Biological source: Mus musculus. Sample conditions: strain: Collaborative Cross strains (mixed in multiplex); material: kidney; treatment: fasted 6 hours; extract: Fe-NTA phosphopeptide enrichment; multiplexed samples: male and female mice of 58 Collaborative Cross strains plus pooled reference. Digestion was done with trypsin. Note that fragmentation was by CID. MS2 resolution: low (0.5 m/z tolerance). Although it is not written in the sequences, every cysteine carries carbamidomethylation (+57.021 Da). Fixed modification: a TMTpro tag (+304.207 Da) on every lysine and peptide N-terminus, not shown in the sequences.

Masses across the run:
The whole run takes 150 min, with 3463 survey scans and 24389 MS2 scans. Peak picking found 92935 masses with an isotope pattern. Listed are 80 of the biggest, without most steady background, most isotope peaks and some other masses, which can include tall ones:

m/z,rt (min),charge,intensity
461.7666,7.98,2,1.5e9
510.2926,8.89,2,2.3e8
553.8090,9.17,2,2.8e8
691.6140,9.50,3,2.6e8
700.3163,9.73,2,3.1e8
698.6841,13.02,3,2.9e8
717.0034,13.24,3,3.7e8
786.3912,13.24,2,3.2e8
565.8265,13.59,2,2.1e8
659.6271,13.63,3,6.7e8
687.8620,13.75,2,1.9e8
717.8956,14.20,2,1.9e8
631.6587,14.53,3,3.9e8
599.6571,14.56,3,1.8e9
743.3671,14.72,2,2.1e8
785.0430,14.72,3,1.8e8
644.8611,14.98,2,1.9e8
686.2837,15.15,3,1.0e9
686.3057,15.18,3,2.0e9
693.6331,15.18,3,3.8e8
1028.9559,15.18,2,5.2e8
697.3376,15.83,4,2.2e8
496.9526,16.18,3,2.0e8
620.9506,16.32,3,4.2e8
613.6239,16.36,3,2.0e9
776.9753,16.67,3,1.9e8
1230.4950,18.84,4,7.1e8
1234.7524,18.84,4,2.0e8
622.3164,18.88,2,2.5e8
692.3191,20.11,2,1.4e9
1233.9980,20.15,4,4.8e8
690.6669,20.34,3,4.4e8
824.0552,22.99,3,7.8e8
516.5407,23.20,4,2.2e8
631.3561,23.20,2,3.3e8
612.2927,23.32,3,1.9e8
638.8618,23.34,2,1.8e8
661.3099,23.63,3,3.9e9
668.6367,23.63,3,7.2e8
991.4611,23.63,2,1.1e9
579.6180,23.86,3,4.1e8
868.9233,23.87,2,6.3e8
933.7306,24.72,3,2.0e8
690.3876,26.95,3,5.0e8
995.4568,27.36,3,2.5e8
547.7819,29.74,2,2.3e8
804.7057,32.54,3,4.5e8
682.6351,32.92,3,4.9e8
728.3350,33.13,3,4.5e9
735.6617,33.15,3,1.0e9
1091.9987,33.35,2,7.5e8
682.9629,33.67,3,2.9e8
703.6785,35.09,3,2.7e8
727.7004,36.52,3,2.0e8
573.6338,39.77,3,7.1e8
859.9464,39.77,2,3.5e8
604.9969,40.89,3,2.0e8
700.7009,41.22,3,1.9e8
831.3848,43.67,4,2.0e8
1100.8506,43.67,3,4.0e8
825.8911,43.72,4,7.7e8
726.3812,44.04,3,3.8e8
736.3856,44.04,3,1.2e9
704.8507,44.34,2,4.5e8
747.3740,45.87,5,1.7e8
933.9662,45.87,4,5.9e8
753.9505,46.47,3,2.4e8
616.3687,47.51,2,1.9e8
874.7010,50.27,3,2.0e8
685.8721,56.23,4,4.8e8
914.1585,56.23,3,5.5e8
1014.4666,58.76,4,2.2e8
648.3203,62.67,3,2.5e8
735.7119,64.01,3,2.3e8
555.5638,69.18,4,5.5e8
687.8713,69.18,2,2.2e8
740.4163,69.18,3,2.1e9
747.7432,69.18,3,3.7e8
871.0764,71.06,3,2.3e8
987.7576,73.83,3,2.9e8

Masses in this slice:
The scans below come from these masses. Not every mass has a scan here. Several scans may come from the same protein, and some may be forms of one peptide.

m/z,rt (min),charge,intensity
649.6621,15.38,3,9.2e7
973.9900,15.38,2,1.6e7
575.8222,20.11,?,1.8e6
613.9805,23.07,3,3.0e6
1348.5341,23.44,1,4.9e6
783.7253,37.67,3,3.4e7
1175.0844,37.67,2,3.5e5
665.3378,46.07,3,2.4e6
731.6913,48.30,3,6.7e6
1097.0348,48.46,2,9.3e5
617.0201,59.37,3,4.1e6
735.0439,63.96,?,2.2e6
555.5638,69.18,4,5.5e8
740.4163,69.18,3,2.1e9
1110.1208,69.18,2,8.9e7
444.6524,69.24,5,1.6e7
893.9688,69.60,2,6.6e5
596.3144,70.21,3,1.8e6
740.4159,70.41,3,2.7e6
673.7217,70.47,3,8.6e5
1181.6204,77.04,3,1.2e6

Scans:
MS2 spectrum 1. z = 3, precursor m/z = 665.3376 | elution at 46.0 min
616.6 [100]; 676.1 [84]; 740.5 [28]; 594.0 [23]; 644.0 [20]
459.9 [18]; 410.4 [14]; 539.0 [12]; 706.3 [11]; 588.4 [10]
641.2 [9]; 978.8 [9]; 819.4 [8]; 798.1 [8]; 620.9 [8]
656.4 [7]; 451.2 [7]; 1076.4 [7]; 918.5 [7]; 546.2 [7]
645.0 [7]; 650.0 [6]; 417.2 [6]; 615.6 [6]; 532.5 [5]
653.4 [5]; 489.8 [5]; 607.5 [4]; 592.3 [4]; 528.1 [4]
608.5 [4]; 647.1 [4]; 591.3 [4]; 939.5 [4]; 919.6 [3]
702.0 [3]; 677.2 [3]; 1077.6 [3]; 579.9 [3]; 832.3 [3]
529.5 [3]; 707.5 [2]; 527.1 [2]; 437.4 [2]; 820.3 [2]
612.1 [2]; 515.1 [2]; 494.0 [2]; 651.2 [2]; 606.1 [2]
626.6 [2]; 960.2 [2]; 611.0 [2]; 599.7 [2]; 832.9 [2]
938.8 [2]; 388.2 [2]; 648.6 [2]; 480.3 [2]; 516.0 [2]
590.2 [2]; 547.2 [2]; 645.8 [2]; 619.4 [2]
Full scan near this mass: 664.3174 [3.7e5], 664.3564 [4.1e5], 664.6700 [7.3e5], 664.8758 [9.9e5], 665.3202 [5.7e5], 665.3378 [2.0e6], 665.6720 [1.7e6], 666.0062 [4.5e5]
Plausible peptides:
  DTANLVKEDS[Phospho]DV, 0.99
Source protein: Low-density lipoprotein receptor-related protein 2 (Lrp2, A2ARV4)
What each peak is: b5²⁺ (410.4) | y4-H3PO4 (417.2) | b6²⁺ (459.9) | y6-H3PO4²⁺ (489.8) | y4 (515.1) | y6²⁺ (539.0) | y5-H3PO4 (546.2) | y5-H3PO4 13C (547.2) | y7²⁺ (588.4) | b3 (592.3) | y5 (644.0) | y5 13C (645.0) | b7²⁺ (676.1) | y9²⁺ (702.0) | b4 (706.3) | b8²⁺ (740.5) | b9²⁺ (798.1) | b5 (819.4) | b5 13C (820.3) | b6 (918.5) | b6 13C (919.6) | y6 (1076.4)

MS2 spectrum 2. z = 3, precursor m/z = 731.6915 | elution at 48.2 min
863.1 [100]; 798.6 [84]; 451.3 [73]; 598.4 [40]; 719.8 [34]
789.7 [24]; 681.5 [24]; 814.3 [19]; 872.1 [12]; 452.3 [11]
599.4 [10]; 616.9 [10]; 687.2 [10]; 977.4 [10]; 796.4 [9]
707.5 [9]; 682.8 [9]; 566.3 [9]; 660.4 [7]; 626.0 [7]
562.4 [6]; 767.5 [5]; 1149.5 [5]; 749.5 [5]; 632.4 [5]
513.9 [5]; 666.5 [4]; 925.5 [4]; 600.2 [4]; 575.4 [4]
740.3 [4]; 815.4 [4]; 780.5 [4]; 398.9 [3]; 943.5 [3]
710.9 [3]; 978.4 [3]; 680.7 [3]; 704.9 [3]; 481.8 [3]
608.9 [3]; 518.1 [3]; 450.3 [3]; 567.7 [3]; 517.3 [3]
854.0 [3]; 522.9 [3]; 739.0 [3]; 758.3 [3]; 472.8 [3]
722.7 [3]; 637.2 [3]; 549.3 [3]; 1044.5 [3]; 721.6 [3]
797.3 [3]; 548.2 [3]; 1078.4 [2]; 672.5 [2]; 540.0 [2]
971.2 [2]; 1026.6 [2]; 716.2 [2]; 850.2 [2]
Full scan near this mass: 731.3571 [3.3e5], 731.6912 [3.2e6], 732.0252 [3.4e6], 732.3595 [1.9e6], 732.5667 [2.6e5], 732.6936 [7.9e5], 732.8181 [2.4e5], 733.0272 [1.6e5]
Plausible peptides:
  SST[Phospho]PGYTATEDTFK, 0.40
  SS[Phospho]TPGYTATEDTFK, 0.35
  S[Phospho]STPGYTATEDTFK, 0.20
Source protein: Low-density lipoprotein receptor-related protein 2 (Lrp2, A2ARV4)
What each peak is under the best match: y1 (451.3) | y1 13C (452.3) | b3-H3PO4 (562.4) | b8-H2O²⁺ (566.3) | y2 (598.4) | y2 13C (599.4) | y8²⁺ (608.9) | b9-H2O²⁺ (616.9) | b3 (660.4) | b10-H2O²⁺ or y9-H2O²⁺ (681.5) | y11²⁺ (767.5) | b5-H2O (796.4) | b5-H2O 13C (797.3) | b12²⁺ (798.6) | b5 (814.3) | b5 13C (815.4) | b13-H2O²⁺ (863.1) | b13²⁺ (872.1) | y5-H2O (925.5) | y5 (943.5) | b6 (977.4) | b6 13C (978.4) | y6-H2O (1026.6) | y6 (1044.5) | b7 (1078.4) | b8 (1149.5)

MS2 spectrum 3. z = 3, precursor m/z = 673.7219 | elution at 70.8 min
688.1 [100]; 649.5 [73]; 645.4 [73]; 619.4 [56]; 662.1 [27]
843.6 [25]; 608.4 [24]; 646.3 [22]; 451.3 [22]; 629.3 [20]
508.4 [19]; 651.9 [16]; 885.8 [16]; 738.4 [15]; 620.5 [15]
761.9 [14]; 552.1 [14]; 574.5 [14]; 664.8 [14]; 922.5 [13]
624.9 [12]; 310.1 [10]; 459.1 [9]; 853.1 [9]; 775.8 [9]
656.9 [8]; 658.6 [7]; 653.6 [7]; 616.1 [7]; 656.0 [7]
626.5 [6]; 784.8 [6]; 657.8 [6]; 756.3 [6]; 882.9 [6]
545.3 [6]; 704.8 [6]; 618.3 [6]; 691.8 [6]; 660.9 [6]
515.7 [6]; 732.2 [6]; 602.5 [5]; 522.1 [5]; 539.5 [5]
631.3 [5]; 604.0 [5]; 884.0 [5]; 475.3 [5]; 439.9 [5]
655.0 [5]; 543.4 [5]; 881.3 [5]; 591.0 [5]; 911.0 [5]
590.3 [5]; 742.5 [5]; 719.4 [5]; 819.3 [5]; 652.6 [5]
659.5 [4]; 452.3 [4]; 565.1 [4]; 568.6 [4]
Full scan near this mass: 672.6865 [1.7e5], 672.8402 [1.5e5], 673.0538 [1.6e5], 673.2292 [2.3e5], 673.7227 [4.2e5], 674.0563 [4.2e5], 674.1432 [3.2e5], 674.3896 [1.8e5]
Plausible peptides:
  VAVAPPPS[Phospho]PSLPAK, 0.95
Source protein: Low-density lipoprotein receptor-related protein 2 (Lrp2, A2ARV4)
What each peak is: y1 (451.3) | y1 13C (452.3) | b2 (475.3) | b9-H3PO4²⁺ or b8²⁺ (552.1) | b3 (574.5) | y3 (619.4) | y3 13C (620.5) | b4 (645.4) | b4 13C (646.3) | b11-H3PO4²⁺ (651.9) | y10²⁺ (688.1) | b5 (742.5)

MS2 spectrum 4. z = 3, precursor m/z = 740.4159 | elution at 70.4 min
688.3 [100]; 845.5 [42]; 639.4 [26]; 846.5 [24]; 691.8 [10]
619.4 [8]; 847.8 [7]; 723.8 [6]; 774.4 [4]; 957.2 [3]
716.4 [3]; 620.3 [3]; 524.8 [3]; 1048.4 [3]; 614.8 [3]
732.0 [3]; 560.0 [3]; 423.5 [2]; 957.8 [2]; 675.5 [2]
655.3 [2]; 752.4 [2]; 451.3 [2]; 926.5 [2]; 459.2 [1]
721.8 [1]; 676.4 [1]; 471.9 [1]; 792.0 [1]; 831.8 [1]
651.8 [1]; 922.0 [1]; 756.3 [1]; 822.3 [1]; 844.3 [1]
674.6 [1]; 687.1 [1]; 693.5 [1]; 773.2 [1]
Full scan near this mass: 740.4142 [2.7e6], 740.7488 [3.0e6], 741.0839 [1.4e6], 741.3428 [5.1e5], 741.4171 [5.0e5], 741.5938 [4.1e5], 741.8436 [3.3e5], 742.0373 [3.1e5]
Relative to scan 3, the neutral mass is about 200.08 Da heavier. Shared peaks include that scan's y3 and y10²⁺. Shifted by that mass: that scan's b2 to 675.5 (b4 here), b3 to 774.4 (b5 here), b4 to 845.5 (b6 here).
Plausible peptides:
  EAVAVAPPPS[Phospho]PSLPAK, 0.90
  EAVAVAPPPSPS[Phospho]LPAK, 0.10
Source protein: Low-density lipoprotein receptor-related protein 2 (Lrp2, A2ARV4)
What each peak is under the best match: b9-H2O²⁺ (560.0) | y3 (619.4) | y3 13C (620.3) | y9²⁺ (639.4) | b4 (675.5) | y10²⁺ (688.3) | b11-H2O²⁺ (691.8) | b5 (774.4) | b6 (845.5) | b6 13C (846.5)

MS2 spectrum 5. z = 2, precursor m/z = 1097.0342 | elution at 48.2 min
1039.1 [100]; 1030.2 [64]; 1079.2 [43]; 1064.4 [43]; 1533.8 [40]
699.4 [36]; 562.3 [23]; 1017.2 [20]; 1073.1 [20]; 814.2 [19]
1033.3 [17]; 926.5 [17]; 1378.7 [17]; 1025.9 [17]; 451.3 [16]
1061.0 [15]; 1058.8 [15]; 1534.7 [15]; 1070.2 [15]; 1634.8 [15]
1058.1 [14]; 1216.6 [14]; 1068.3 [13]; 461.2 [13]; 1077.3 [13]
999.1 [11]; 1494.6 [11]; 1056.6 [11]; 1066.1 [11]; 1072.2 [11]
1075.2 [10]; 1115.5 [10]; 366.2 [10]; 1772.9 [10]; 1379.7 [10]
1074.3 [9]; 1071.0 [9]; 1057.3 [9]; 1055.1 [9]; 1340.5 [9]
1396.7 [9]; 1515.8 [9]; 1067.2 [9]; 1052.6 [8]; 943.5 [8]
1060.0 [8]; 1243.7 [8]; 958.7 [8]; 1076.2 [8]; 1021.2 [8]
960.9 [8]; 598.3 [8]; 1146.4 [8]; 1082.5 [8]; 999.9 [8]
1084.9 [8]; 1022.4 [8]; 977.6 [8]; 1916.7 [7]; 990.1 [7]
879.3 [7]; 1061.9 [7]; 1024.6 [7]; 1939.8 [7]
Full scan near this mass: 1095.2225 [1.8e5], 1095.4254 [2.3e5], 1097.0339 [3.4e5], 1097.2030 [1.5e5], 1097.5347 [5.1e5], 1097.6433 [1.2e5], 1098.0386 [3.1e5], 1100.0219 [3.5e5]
Plausible peptides:
  SS[Phospho]TPGYTATEDTFK, 0.35
  S[Phospho]STPGYTATEDTFK, 0.35
  SST[Phospho]PGYTATEDTFK, 0.25
Source protein: Low-density lipoprotein receptor-related protein 2 (Lrp2, A2ARV4)
What each peak is under the best match: y1 (451.3) | b2-H3PO4 (461.2) | b3-H3PO4 (562.3) | y2 (598.3) | y3 (699.4) | b6-H3PO4 (879.3) | y5-NH3 (926.5) | y5 (943.5) | b6 (977.6) | y7 (1115.5) | y8 (1216.6) | y9 or b10 (1379.7) | b11-H3PO4 (1396.7) | b11 (1494.6) | y11-H2O (1515.8) | y11 (1533.8) | y11 13C (1534.7) | y12 (1634.8)

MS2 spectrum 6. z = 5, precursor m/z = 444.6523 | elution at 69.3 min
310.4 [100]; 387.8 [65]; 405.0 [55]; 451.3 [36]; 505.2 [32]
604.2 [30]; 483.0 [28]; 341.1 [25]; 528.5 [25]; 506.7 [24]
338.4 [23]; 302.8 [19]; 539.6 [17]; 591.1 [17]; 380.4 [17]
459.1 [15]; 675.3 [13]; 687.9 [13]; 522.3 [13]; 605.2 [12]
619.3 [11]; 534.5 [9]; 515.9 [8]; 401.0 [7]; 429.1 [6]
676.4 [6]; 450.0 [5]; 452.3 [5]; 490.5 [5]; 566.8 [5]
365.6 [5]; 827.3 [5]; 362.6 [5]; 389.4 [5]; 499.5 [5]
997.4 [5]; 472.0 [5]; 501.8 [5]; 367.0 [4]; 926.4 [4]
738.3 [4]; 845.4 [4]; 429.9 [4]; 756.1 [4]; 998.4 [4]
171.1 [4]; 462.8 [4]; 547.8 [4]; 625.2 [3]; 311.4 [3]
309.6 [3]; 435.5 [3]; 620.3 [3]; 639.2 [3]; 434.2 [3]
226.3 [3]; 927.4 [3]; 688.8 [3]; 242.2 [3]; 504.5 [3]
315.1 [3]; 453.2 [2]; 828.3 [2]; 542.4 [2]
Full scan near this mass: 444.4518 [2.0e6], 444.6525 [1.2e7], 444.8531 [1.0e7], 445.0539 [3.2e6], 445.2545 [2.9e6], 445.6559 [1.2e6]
The same neutral mass as scan 4, in a different charge state. Recurring here: scan 4's b4, b6, y3 and y10²⁺.
Plausible peptides:
  EAVAVAPPPS[Phospho]PSLPAK, 0.75
  EAVAVAPPPSPS[Phospho]LPAK, 0.20
Source protein: Low-density lipoprotein receptor-related protein 2 (Lrp2, A2ARV4)
What each peak is under the best match: b3²⁺ (302.8) | y3²⁺ (310.4) | b4²⁺ (338.4) | b5²⁺ (387.8) | y1 (451.3) | y1 13C (452.3) | b2 (505.2) | y2 (522.3) | y8²⁺ (591.1) | b3 (604.2) | b3 13C (605.2) | y3 (619.3) | y3 13C (620.3) | b4 (675.3) | b4 13C (676.4) | y10²⁺ (687.9) | b6 (845.4)

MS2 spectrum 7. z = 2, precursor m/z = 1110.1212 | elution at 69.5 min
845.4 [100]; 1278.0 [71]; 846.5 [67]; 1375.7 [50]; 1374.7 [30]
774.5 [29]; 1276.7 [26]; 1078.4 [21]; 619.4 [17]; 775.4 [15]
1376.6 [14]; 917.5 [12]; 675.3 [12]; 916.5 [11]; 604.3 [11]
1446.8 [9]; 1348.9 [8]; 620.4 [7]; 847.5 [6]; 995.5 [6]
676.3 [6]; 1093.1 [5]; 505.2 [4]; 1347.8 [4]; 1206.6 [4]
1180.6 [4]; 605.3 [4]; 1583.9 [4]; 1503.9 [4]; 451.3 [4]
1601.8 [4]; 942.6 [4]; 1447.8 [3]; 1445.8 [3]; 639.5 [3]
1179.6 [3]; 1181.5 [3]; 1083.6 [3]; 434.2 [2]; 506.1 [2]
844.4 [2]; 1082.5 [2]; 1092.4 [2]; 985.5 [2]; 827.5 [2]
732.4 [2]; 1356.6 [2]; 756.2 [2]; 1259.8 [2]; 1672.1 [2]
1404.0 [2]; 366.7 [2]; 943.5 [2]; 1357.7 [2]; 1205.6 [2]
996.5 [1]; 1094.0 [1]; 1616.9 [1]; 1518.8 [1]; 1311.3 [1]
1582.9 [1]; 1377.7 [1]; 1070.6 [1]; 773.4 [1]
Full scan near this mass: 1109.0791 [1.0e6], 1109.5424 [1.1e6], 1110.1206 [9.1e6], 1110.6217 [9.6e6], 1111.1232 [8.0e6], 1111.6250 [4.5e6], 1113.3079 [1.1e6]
Same neutral mass as scan 4, at another charge. Recurring here: scan 4's b4, b5, b6 and y3.
Plausible peptides:
  EAVAVAPPPS[Phospho]PSLPAK, 0.80
  EAVAVAPPPSPS[Phospho]LPAK, 0.15
Source protein: Low-density lipoprotein receptor-related protein 2 (Lrp2, A2ARV4)
What each peak is under the best match: y1 (451.3) | b3 (604.3) | b3 13C (605.3) | y3 (619.4) | y3 13C (620.4) | b4 (675.3) | b4 13C (676.3) | b5 (774.5) | b5 13C (775.4) | b6-H2O (827.5) | y15-H3PO4²⁺ (844.4) | b6 (845.4) | b6 13C (846.5) | y6 (916.5) | b7 (942.6) | b7 13C (943.5) | y7-H3PO4 (985.5) | y8-H3PO4 (1082.5) | y7 (1083.6) | y9-H3PO4 (1179.6) | y8 (1180.6) | y8 13C (1181.5) | b10-H3PO4 (1205.6) | y10-H3PO4 (1276.7) | y11-H3PO4 (1347.8) | y10 (1374.7) | y11 (1445.8) | y12-H3PO4 (1446.8) | y12-H3PO4 13C (1447.8) | y14-H3PO4 (1616.9)

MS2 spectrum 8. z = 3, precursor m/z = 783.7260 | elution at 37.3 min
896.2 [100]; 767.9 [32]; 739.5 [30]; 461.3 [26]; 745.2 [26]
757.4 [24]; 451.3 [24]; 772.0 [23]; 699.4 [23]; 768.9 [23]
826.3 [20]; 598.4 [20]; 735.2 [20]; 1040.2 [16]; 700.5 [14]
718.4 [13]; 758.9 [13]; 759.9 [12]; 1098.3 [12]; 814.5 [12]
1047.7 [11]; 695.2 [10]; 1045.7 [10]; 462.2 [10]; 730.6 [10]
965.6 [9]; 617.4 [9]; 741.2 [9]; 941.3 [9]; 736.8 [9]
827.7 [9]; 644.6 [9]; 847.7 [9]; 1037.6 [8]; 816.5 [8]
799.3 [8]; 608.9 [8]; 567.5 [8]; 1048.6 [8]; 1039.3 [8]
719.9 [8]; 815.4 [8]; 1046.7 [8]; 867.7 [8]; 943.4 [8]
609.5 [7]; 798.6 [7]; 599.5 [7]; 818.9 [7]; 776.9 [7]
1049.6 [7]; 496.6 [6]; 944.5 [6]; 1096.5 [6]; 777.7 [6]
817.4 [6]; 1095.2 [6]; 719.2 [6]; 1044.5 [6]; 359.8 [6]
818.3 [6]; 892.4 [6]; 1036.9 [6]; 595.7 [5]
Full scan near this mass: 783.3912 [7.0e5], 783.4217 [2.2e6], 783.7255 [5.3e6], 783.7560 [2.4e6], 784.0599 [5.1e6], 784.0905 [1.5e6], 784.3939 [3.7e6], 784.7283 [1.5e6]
Plausible peptides:
  RSST[Phospho]PGYTATEDTFK, 0.35
  RS[Phospho]STPGYTATEDTFK, 0.30
  RSS[Phospho]TPGYTATEDTFK, 0.25
  RSSTPGY[Phospho]TATEDTFK, 0.05
Source protein: Low-density lipoprotein receptor-related protein 2 (Lrp2, A2ARV4)
What each peak is under the best match: b4-H3PO4²⁺ (359.8) | y1 (451.3) | b1 (461.3) | b1 13C (462.2) | b7²⁺ (567.5) | y2 (598.4) | y2 13C (599.5) | y8²⁺ or b8-H2O²⁺ (608.9) | b3-H2O (617.4) | y3 (699.4) | b4-H3PO4 (718.4) | b11-H3PO4²⁺ (719.9) | y11²⁺ (767.9) | b12-H3PO4²⁺ (776.9) | b4-NH3 (799.3) | y4 (814.5) | b4 (816.5) | b12²⁺ (826.3) | y13-H2O²⁺ (892.4) | y14-H3PO4²⁺ (896.2) | y5 (943.4) | y6 (1044.5)

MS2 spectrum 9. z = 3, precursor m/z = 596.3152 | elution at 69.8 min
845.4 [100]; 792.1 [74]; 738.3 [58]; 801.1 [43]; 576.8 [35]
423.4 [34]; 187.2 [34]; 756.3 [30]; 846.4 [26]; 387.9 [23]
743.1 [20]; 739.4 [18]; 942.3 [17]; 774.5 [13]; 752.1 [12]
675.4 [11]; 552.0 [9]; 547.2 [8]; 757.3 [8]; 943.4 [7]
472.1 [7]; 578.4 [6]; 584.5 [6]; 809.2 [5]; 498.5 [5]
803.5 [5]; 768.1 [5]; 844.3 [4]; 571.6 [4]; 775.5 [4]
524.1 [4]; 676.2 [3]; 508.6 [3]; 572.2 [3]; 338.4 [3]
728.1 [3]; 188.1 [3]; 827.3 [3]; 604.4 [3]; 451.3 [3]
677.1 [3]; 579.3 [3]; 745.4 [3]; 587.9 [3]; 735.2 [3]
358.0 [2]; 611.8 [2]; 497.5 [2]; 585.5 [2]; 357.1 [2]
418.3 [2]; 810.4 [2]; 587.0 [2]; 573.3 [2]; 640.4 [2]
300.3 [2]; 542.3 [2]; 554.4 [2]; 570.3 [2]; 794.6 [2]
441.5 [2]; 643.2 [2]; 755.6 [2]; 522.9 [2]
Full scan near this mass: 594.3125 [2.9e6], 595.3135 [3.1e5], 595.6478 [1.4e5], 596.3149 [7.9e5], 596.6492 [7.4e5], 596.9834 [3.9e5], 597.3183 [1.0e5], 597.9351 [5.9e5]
Compared with scan 4, the neutral mass is about 432.30 Da lighter. Recurring here: that scan's b4 and b5. Shifted by that mass: that scan's y3 to 187.2 (y2 here).
Plausible peptides:
  EAVAVAPPPS[Phospho]PSLPA, 0.65
  EAVAVAPPPSPS[Phospho]LPA, 0.35
Source protein: Low-density lipoprotein receptor-related protein 2 (Lrp2, A2ARV4)
What each peak is under the best match: y2 (187.2) | y3 (300.3) | b5²⁺ (387.9) | b6²⁺ or y8²⁺ (423.4) | b3 (604.4) | b4 (675.4) | b13-H3PO4²⁺ (752.1) | b5 (774.5) | b5 13C (775.5) | b13-H2O²⁺ (792.1) | b13²⁺ (801.1) | y8 or b6 (845.4) | y9 (942.3) | y9 13C (943.4)

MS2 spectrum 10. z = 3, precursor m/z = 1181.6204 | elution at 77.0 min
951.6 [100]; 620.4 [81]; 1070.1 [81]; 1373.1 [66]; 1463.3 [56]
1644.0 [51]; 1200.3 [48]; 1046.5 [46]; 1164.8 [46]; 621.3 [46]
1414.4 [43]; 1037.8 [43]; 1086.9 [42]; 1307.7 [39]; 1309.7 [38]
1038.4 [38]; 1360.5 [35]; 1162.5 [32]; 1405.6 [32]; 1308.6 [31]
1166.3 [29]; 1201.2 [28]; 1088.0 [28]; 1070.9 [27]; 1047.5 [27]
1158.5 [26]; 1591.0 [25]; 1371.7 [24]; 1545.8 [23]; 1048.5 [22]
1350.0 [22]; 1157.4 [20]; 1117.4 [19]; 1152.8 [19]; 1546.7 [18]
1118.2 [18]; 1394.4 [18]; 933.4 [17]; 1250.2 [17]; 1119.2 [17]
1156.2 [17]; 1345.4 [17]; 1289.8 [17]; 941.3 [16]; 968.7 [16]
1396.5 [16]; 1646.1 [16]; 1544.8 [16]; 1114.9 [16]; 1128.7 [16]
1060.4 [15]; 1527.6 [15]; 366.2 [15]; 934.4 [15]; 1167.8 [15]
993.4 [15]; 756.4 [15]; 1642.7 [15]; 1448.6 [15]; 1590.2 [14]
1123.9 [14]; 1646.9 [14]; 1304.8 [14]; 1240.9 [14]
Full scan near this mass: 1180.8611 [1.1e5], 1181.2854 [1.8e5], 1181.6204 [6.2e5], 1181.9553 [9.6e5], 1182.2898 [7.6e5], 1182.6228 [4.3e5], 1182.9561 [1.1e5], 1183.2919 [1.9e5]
Plausible peptides:
  SIDPSEIVPEPKPAS[Phospho]PGADETQGTK, 0.55
  SIDPSEIVPEPKPASPGADET[Phospho]QGTK, 0.20
  SIDPSEIVPEPKPASPGADETQGT[Phospho]K, 0.15
Source protein: Low-density lipoprotein receptor-related protein 2 (Lrp2, A2ARV4)
What each peak is under the best match: b3 (620.4) | b6 (933.4) | y14²⁺ (1038.4) | b7 (1046.5) | b7 13C (1047.5) | b15-H3PO4²⁺ (1070.1) | y15²⁺ (1086.9) | y10 (1307.7) | y10 13C (1308.6) | b10 (1371.7) | y24-H3PO4²⁺ or y12-H2O (1527.6) | y13-H3PO4 (1544.8) | y12 (1545.8) | y13 (1642.7)

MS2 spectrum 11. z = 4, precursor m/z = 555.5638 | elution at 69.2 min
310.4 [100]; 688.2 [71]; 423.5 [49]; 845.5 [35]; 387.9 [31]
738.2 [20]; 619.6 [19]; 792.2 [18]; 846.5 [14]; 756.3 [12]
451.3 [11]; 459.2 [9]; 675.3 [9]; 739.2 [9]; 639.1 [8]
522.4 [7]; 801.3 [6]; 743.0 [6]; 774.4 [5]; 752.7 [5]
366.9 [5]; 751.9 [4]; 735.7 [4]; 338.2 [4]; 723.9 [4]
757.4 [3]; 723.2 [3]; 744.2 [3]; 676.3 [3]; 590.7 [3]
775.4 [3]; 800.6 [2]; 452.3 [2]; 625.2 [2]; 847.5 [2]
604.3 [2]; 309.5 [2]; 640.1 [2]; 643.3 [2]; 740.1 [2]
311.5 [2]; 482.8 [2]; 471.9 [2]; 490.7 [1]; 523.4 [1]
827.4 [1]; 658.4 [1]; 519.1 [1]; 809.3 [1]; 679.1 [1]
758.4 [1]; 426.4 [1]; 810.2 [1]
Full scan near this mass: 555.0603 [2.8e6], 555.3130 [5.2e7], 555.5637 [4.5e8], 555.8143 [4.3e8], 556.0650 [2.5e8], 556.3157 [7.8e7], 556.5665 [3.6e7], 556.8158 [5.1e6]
The same neutral mass as scan 4, at another charge. The peaks in common include that scan's b4, b5, b6 and y10²⁺.
Plausible peptides:
  EAVAVAPPPS[Phospho]PSLPAK, 0.90
  EAVAVAPPPSPS[Phospho]LPAK, 0.10
Source protein: Low-density lipoprotein receptor-related protein 2 (Lrp2, A2ARV4)
What each peak is under the best match: y3²⁺ (310.4) | b5²⁺ (387.9) | b6²⁺ (423.5) | y1 (451.3) | y1 13C (452.3) | y2 (522.4) | y2 13C (523.4) | b3 (604.3) | y10-H3PO4²⁺ or y9²⁺ (639.1) | b4 (675.3) | b4 13C (676.3) | y10²⁺ (688.2) | b13-H3PO4²⁺ (751.9) | b5-H2O (756.3) | b5-H2O 13C (757.4) | b5 (774.4) | b5 13C (775.4) | b6 (845.5) | b6 13C (846.5)

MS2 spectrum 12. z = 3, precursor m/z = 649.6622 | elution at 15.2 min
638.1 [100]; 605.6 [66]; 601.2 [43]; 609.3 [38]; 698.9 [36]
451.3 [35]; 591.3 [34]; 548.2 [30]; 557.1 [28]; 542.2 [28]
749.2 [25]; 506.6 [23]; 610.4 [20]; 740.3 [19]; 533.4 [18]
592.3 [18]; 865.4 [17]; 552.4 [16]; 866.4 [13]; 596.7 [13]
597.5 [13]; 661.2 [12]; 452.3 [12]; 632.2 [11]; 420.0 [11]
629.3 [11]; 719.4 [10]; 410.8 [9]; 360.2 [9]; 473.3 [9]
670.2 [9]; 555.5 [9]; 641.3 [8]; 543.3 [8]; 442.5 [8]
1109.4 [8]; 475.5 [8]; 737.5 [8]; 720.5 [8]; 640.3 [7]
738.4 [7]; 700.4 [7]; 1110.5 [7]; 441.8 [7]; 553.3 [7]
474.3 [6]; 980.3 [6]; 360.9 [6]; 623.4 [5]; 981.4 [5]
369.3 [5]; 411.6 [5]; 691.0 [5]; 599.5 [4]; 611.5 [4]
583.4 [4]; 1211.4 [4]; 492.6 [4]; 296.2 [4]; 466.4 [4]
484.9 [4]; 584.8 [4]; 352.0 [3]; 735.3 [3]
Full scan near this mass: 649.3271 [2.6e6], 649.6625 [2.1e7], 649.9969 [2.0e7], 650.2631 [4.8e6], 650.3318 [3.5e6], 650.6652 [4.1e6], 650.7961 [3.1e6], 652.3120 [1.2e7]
Plausible peptides:
  PAS[Phospho]PGADETQGTK, 0.99
Source protein: Low-density lipoprotein receptor-related protein 2 (Lrp2, A2ARV4)
What each peak is: y5²⁺ (420.0) | b7-H3PO4²⁺ (441.8) | y1 (451.3) | y1 13C (452.3) | b2 (473.3) | b8-H3PO4²⁺ (506.6) | y7²⁺ or b3-H3PO4 (542.2) | y2 (552.4) | y2 13C (553.3) | b8²⁺ (555.5) | b9-H3PO4²⁺ (557.1) | y3-H2O (591.3) | b9-H2O²⁺ or y9-H2O²⁺ (596.7) | b9²⁺ or y9²⁺ (605.6) | y3 (609.3) | y3 13C (610.4) | b3 (640.3) | b10²⁺ (670.2) | y4-H2O or b4-H2O (719.4) | b12²⁺ (749.2) | b6 (865.4) | b7 (980.3) | b8 (1109.4) | b8 13C (1110.5)

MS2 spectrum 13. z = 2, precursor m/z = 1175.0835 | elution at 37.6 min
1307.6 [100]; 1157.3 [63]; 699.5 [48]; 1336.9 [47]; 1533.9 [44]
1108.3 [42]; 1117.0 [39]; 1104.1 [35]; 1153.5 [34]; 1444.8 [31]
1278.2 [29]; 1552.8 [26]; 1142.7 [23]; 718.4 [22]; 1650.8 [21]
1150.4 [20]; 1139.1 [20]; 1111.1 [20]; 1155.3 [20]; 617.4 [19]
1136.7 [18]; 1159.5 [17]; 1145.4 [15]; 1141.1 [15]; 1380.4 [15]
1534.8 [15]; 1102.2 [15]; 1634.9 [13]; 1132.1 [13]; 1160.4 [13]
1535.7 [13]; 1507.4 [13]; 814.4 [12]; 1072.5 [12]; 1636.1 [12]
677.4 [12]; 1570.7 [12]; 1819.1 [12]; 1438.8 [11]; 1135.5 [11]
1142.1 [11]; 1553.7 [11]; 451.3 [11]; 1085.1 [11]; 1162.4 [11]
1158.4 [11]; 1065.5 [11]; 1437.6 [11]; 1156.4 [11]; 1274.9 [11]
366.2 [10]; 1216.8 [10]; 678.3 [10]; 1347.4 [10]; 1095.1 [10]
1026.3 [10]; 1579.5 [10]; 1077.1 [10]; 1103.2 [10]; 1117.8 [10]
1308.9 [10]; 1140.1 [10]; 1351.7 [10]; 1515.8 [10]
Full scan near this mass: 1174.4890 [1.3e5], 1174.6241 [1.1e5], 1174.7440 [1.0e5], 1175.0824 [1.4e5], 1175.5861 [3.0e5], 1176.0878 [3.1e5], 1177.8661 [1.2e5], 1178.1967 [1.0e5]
Plausible peptides:
  RSST[Phospho]PGYTATEDTFK, 0.50
  RSS[Phospho]TPGYTATEDTFK, 0.25
  RS[Phospho]STPGYTATEDTFK, 0.15
  RSSTPGYTAT[Phospho]EDTFK, 0.10
Source protein: Low-density lipoprotein receptor-related protein 2 (Lrp2, A2ARV4)
What each peak is under the best match: y1 (451.3) | b3-H2O (617.4) | y3 (699.5) | b4-H3PO4 (718.4) | y4 (814.4) | b8-H3PO4 (1136.7) | y8 (1216.8) | b11-H3PO4 (1437.6) | b11-H3PO4 13C (1438.8) | y11-H2O (1515.8) | y11 (1533.9) | y11 13C (1534.8) | b12-H3PO4 (1552.8) | b12-H3PO4 13C (1553.7) | b12 (1650.8)

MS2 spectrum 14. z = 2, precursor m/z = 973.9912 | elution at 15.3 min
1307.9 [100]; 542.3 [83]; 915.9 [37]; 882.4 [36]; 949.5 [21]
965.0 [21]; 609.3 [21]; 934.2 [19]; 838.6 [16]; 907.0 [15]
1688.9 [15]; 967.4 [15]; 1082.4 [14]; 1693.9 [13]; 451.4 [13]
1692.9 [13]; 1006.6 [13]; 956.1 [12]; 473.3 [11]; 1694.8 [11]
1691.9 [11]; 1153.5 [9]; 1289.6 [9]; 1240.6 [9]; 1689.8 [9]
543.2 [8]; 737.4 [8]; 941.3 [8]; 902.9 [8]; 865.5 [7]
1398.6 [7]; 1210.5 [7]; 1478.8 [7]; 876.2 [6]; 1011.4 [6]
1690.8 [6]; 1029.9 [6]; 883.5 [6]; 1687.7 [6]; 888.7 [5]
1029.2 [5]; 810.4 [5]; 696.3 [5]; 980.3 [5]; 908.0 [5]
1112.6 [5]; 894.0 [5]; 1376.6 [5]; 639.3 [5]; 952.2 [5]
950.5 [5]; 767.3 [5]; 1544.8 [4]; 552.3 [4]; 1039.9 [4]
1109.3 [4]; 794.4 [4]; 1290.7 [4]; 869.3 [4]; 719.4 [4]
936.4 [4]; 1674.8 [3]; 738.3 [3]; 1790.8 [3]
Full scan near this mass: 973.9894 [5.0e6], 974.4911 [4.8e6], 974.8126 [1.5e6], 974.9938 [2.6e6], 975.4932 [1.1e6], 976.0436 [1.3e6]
Same neutral mass as scan 12, in a different charge state and at about the same time. Shared peaks include that scan's b2, b6, b7, b8, y1, y2 and y3.
Plausible peptides:
  PAS[Phospho]PGADETQGTK, 0.99
Source protein: Low-density lipoprotein receptor-related protein 2 (Lrp2, A2ARV4)
What each peak is: y1 (451.4) | b2 (473.3) | b3-H3PO4 (542.3) | b3-H3PO4 13C (543.2) | y2 (552.3) | y3 (609.3) | b4-H3PO4 (639.3) | b5-H3PO4 (696.3) | b6-H3PO4 (767.3) | b5 (794.4) | y5 (838.6) | b6 (865.5) | b7-H3PO4 (882.4) | b7-H3PO4 13C (883.5) | y6-H2O (949.5) | p-H2O²⁺ (965.0) | y6 (967.4) | b7 (980.3) | b8-H3PO4 (1011.4) | y7 (1082.4) | b8 (1109.3) | b9-H3PO4 (1112.6) | y8 (1153.5) | b10-H3PO4 (1240.6) | y10-H2O (1289.6) | y10 (1307.9) | y11-H3PO4 (1376.6) | b12-H3PO4 (1398.6) | b12-H2O (1478.8)

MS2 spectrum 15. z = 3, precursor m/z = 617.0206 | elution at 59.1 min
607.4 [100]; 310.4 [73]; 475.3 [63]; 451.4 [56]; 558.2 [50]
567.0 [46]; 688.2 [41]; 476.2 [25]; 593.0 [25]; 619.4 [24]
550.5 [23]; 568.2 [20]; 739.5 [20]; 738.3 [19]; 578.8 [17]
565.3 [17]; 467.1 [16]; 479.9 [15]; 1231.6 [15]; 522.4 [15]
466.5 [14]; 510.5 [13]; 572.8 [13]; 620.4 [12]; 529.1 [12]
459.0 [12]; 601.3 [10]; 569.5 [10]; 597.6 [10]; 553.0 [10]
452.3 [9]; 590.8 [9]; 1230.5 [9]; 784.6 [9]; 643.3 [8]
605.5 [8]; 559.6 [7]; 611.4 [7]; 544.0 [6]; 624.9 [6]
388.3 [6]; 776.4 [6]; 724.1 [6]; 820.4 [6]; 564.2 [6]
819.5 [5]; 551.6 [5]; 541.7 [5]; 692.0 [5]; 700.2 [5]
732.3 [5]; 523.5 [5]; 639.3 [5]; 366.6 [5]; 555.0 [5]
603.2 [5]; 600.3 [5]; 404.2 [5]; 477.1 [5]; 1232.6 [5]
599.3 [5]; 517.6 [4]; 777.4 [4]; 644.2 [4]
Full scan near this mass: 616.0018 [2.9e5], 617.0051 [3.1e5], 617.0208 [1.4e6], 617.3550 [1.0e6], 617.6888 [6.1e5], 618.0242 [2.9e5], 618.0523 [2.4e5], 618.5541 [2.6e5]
Compared with scan 3, the neutral mass is about 170.10 Da lighter. Recurring here: that scan's b2, y1, y3 and y10²⁺. Moved by the same mass: scan 3's b3 to 404.2 (b1 here).
Plausible peptides:
  VAPPPS[Phospho]PSLPAK, 0.99
Source protein: Low-density lipoprotein receptor-related protein 2 (Lrp2, A2ARV4)
What each peak is: y3²⁺ (310.4) | b1 (404.2) | y1 (451.4) | y1 13C (452.3) | y6²⁺ (459.0) | b6²⁺ or b7-H3PO4²⁺ (467.1) | b2 (475.3) | b2 13C (476.2) | b8-H3PO4²⁺ (510.5) | y2 (522.4) | y2 13C (523.5) | b8-H2O²⁺ (550.5) | b9-H3PO4²⁺ (567.0) | y8²⁺ (590.8) | y3 (619.4) | y3 13C (620.4) | y10²⁺ (688.2) | y5 (819.5)

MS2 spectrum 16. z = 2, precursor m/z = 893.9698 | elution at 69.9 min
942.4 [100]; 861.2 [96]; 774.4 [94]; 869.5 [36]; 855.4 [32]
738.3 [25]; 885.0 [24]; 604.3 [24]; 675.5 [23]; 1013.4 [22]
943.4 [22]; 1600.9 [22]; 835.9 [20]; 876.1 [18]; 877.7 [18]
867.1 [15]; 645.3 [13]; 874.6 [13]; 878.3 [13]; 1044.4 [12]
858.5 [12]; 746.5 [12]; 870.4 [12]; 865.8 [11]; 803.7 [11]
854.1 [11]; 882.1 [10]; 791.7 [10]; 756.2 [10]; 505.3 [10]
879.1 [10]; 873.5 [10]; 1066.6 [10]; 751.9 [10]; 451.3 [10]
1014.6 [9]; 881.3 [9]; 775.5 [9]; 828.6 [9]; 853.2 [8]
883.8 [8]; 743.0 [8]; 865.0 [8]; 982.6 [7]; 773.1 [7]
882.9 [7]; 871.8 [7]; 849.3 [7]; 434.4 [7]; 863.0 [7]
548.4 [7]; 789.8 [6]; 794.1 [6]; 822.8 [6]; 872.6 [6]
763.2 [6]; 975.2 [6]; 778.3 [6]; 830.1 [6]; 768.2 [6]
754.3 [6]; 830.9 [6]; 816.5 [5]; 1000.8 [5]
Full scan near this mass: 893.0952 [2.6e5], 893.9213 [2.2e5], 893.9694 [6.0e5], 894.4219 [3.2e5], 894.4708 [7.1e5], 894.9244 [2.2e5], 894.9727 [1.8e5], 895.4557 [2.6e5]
Plausible peptides:
  EAVAVAPPPS[Phospho]PSLPA, 0.85
  EAVAVAPPPSPS[Phospho]LPA, 0.15
Source protein: Low-density lipoprotein receptor-related protein 2 (Lrp2, A2ARV4)
What each peak is under the best match: b1 (434.4) | b2 (505.3) | b3 (604.3) | a5 (746.5) | b5-H2O (756.2) | b5 (774.4) | b5 13C (775.5) | p-H2O²⁺ (885.0) | y9 (942.4) | y9 13C (943.4) | y10 (1013.4) | b13 (1600.9)

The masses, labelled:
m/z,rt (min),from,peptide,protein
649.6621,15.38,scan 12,PAS[Phospho]PGADETQGTK,Lrp2
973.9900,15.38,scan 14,PAS[Phospho]PGADETQGTK,Lrp2
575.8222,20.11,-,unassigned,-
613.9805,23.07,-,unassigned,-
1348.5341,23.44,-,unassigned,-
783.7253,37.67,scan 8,RSST[Phospho]PGYTATEDTFK (site uncertain),Lrp2
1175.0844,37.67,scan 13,RSST[Phospho]PGYTATEDTFK (site uncertain),Lrp2
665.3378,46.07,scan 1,DTANLVKEDS[Phospho]DV,Lrp2
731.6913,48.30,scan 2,SST[Phospho]PGYTATEDTFK (site uncertain),Lrp2
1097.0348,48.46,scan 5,SS[Phospho]TPGYTATEDTFK (site uncertain),Lrp2
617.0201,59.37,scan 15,VAPPPS[Phospho]PSLPAK,Lrp2
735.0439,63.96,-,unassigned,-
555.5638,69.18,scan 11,EAVAVAPPPS[Phospho]PSLPAK (site uncertain),Lrp2
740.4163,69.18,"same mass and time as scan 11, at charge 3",EAVAVAPPPS[Phospho]PSLPAK (site uncertain),Lrp2
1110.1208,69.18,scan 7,EAVAVAPPPS[Phospho]PSLPAK (site uncertain),Lrp2
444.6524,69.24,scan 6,EAVAVAPPPS[Phospho]PSLPAK (site uncertain),Lrp2
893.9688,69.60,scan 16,EAVAVAPPPS[Phospho]PSLPA (site uncertain),Lrp2
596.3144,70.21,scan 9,EAVAVAPPPS[Phospho]PSLPA (site uncertain),Lrp2
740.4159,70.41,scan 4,EAVAVAPPPS[Phospho]PSLPAK (site uncertain),Lrp2
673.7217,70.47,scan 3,VAVAPPPS[Phospho]PSLPAK,Lrp2
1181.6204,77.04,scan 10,SIDPSEIVPEPKPAS[Phospho]PGADETQGTK (site uncertain),Lrp2

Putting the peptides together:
- Scans 1, 2, 3, 4, 5, 6, 7, 8, 9, 10, 11, 12, 13, 14, 15 and 16: 9 peptides of Low-density lipoprotein receptor-related protein 2 (Lrp2, A2ARV4). These scans cover residues 4563-4587, 4615-4630 and 4634-4660 of its 4660 residues.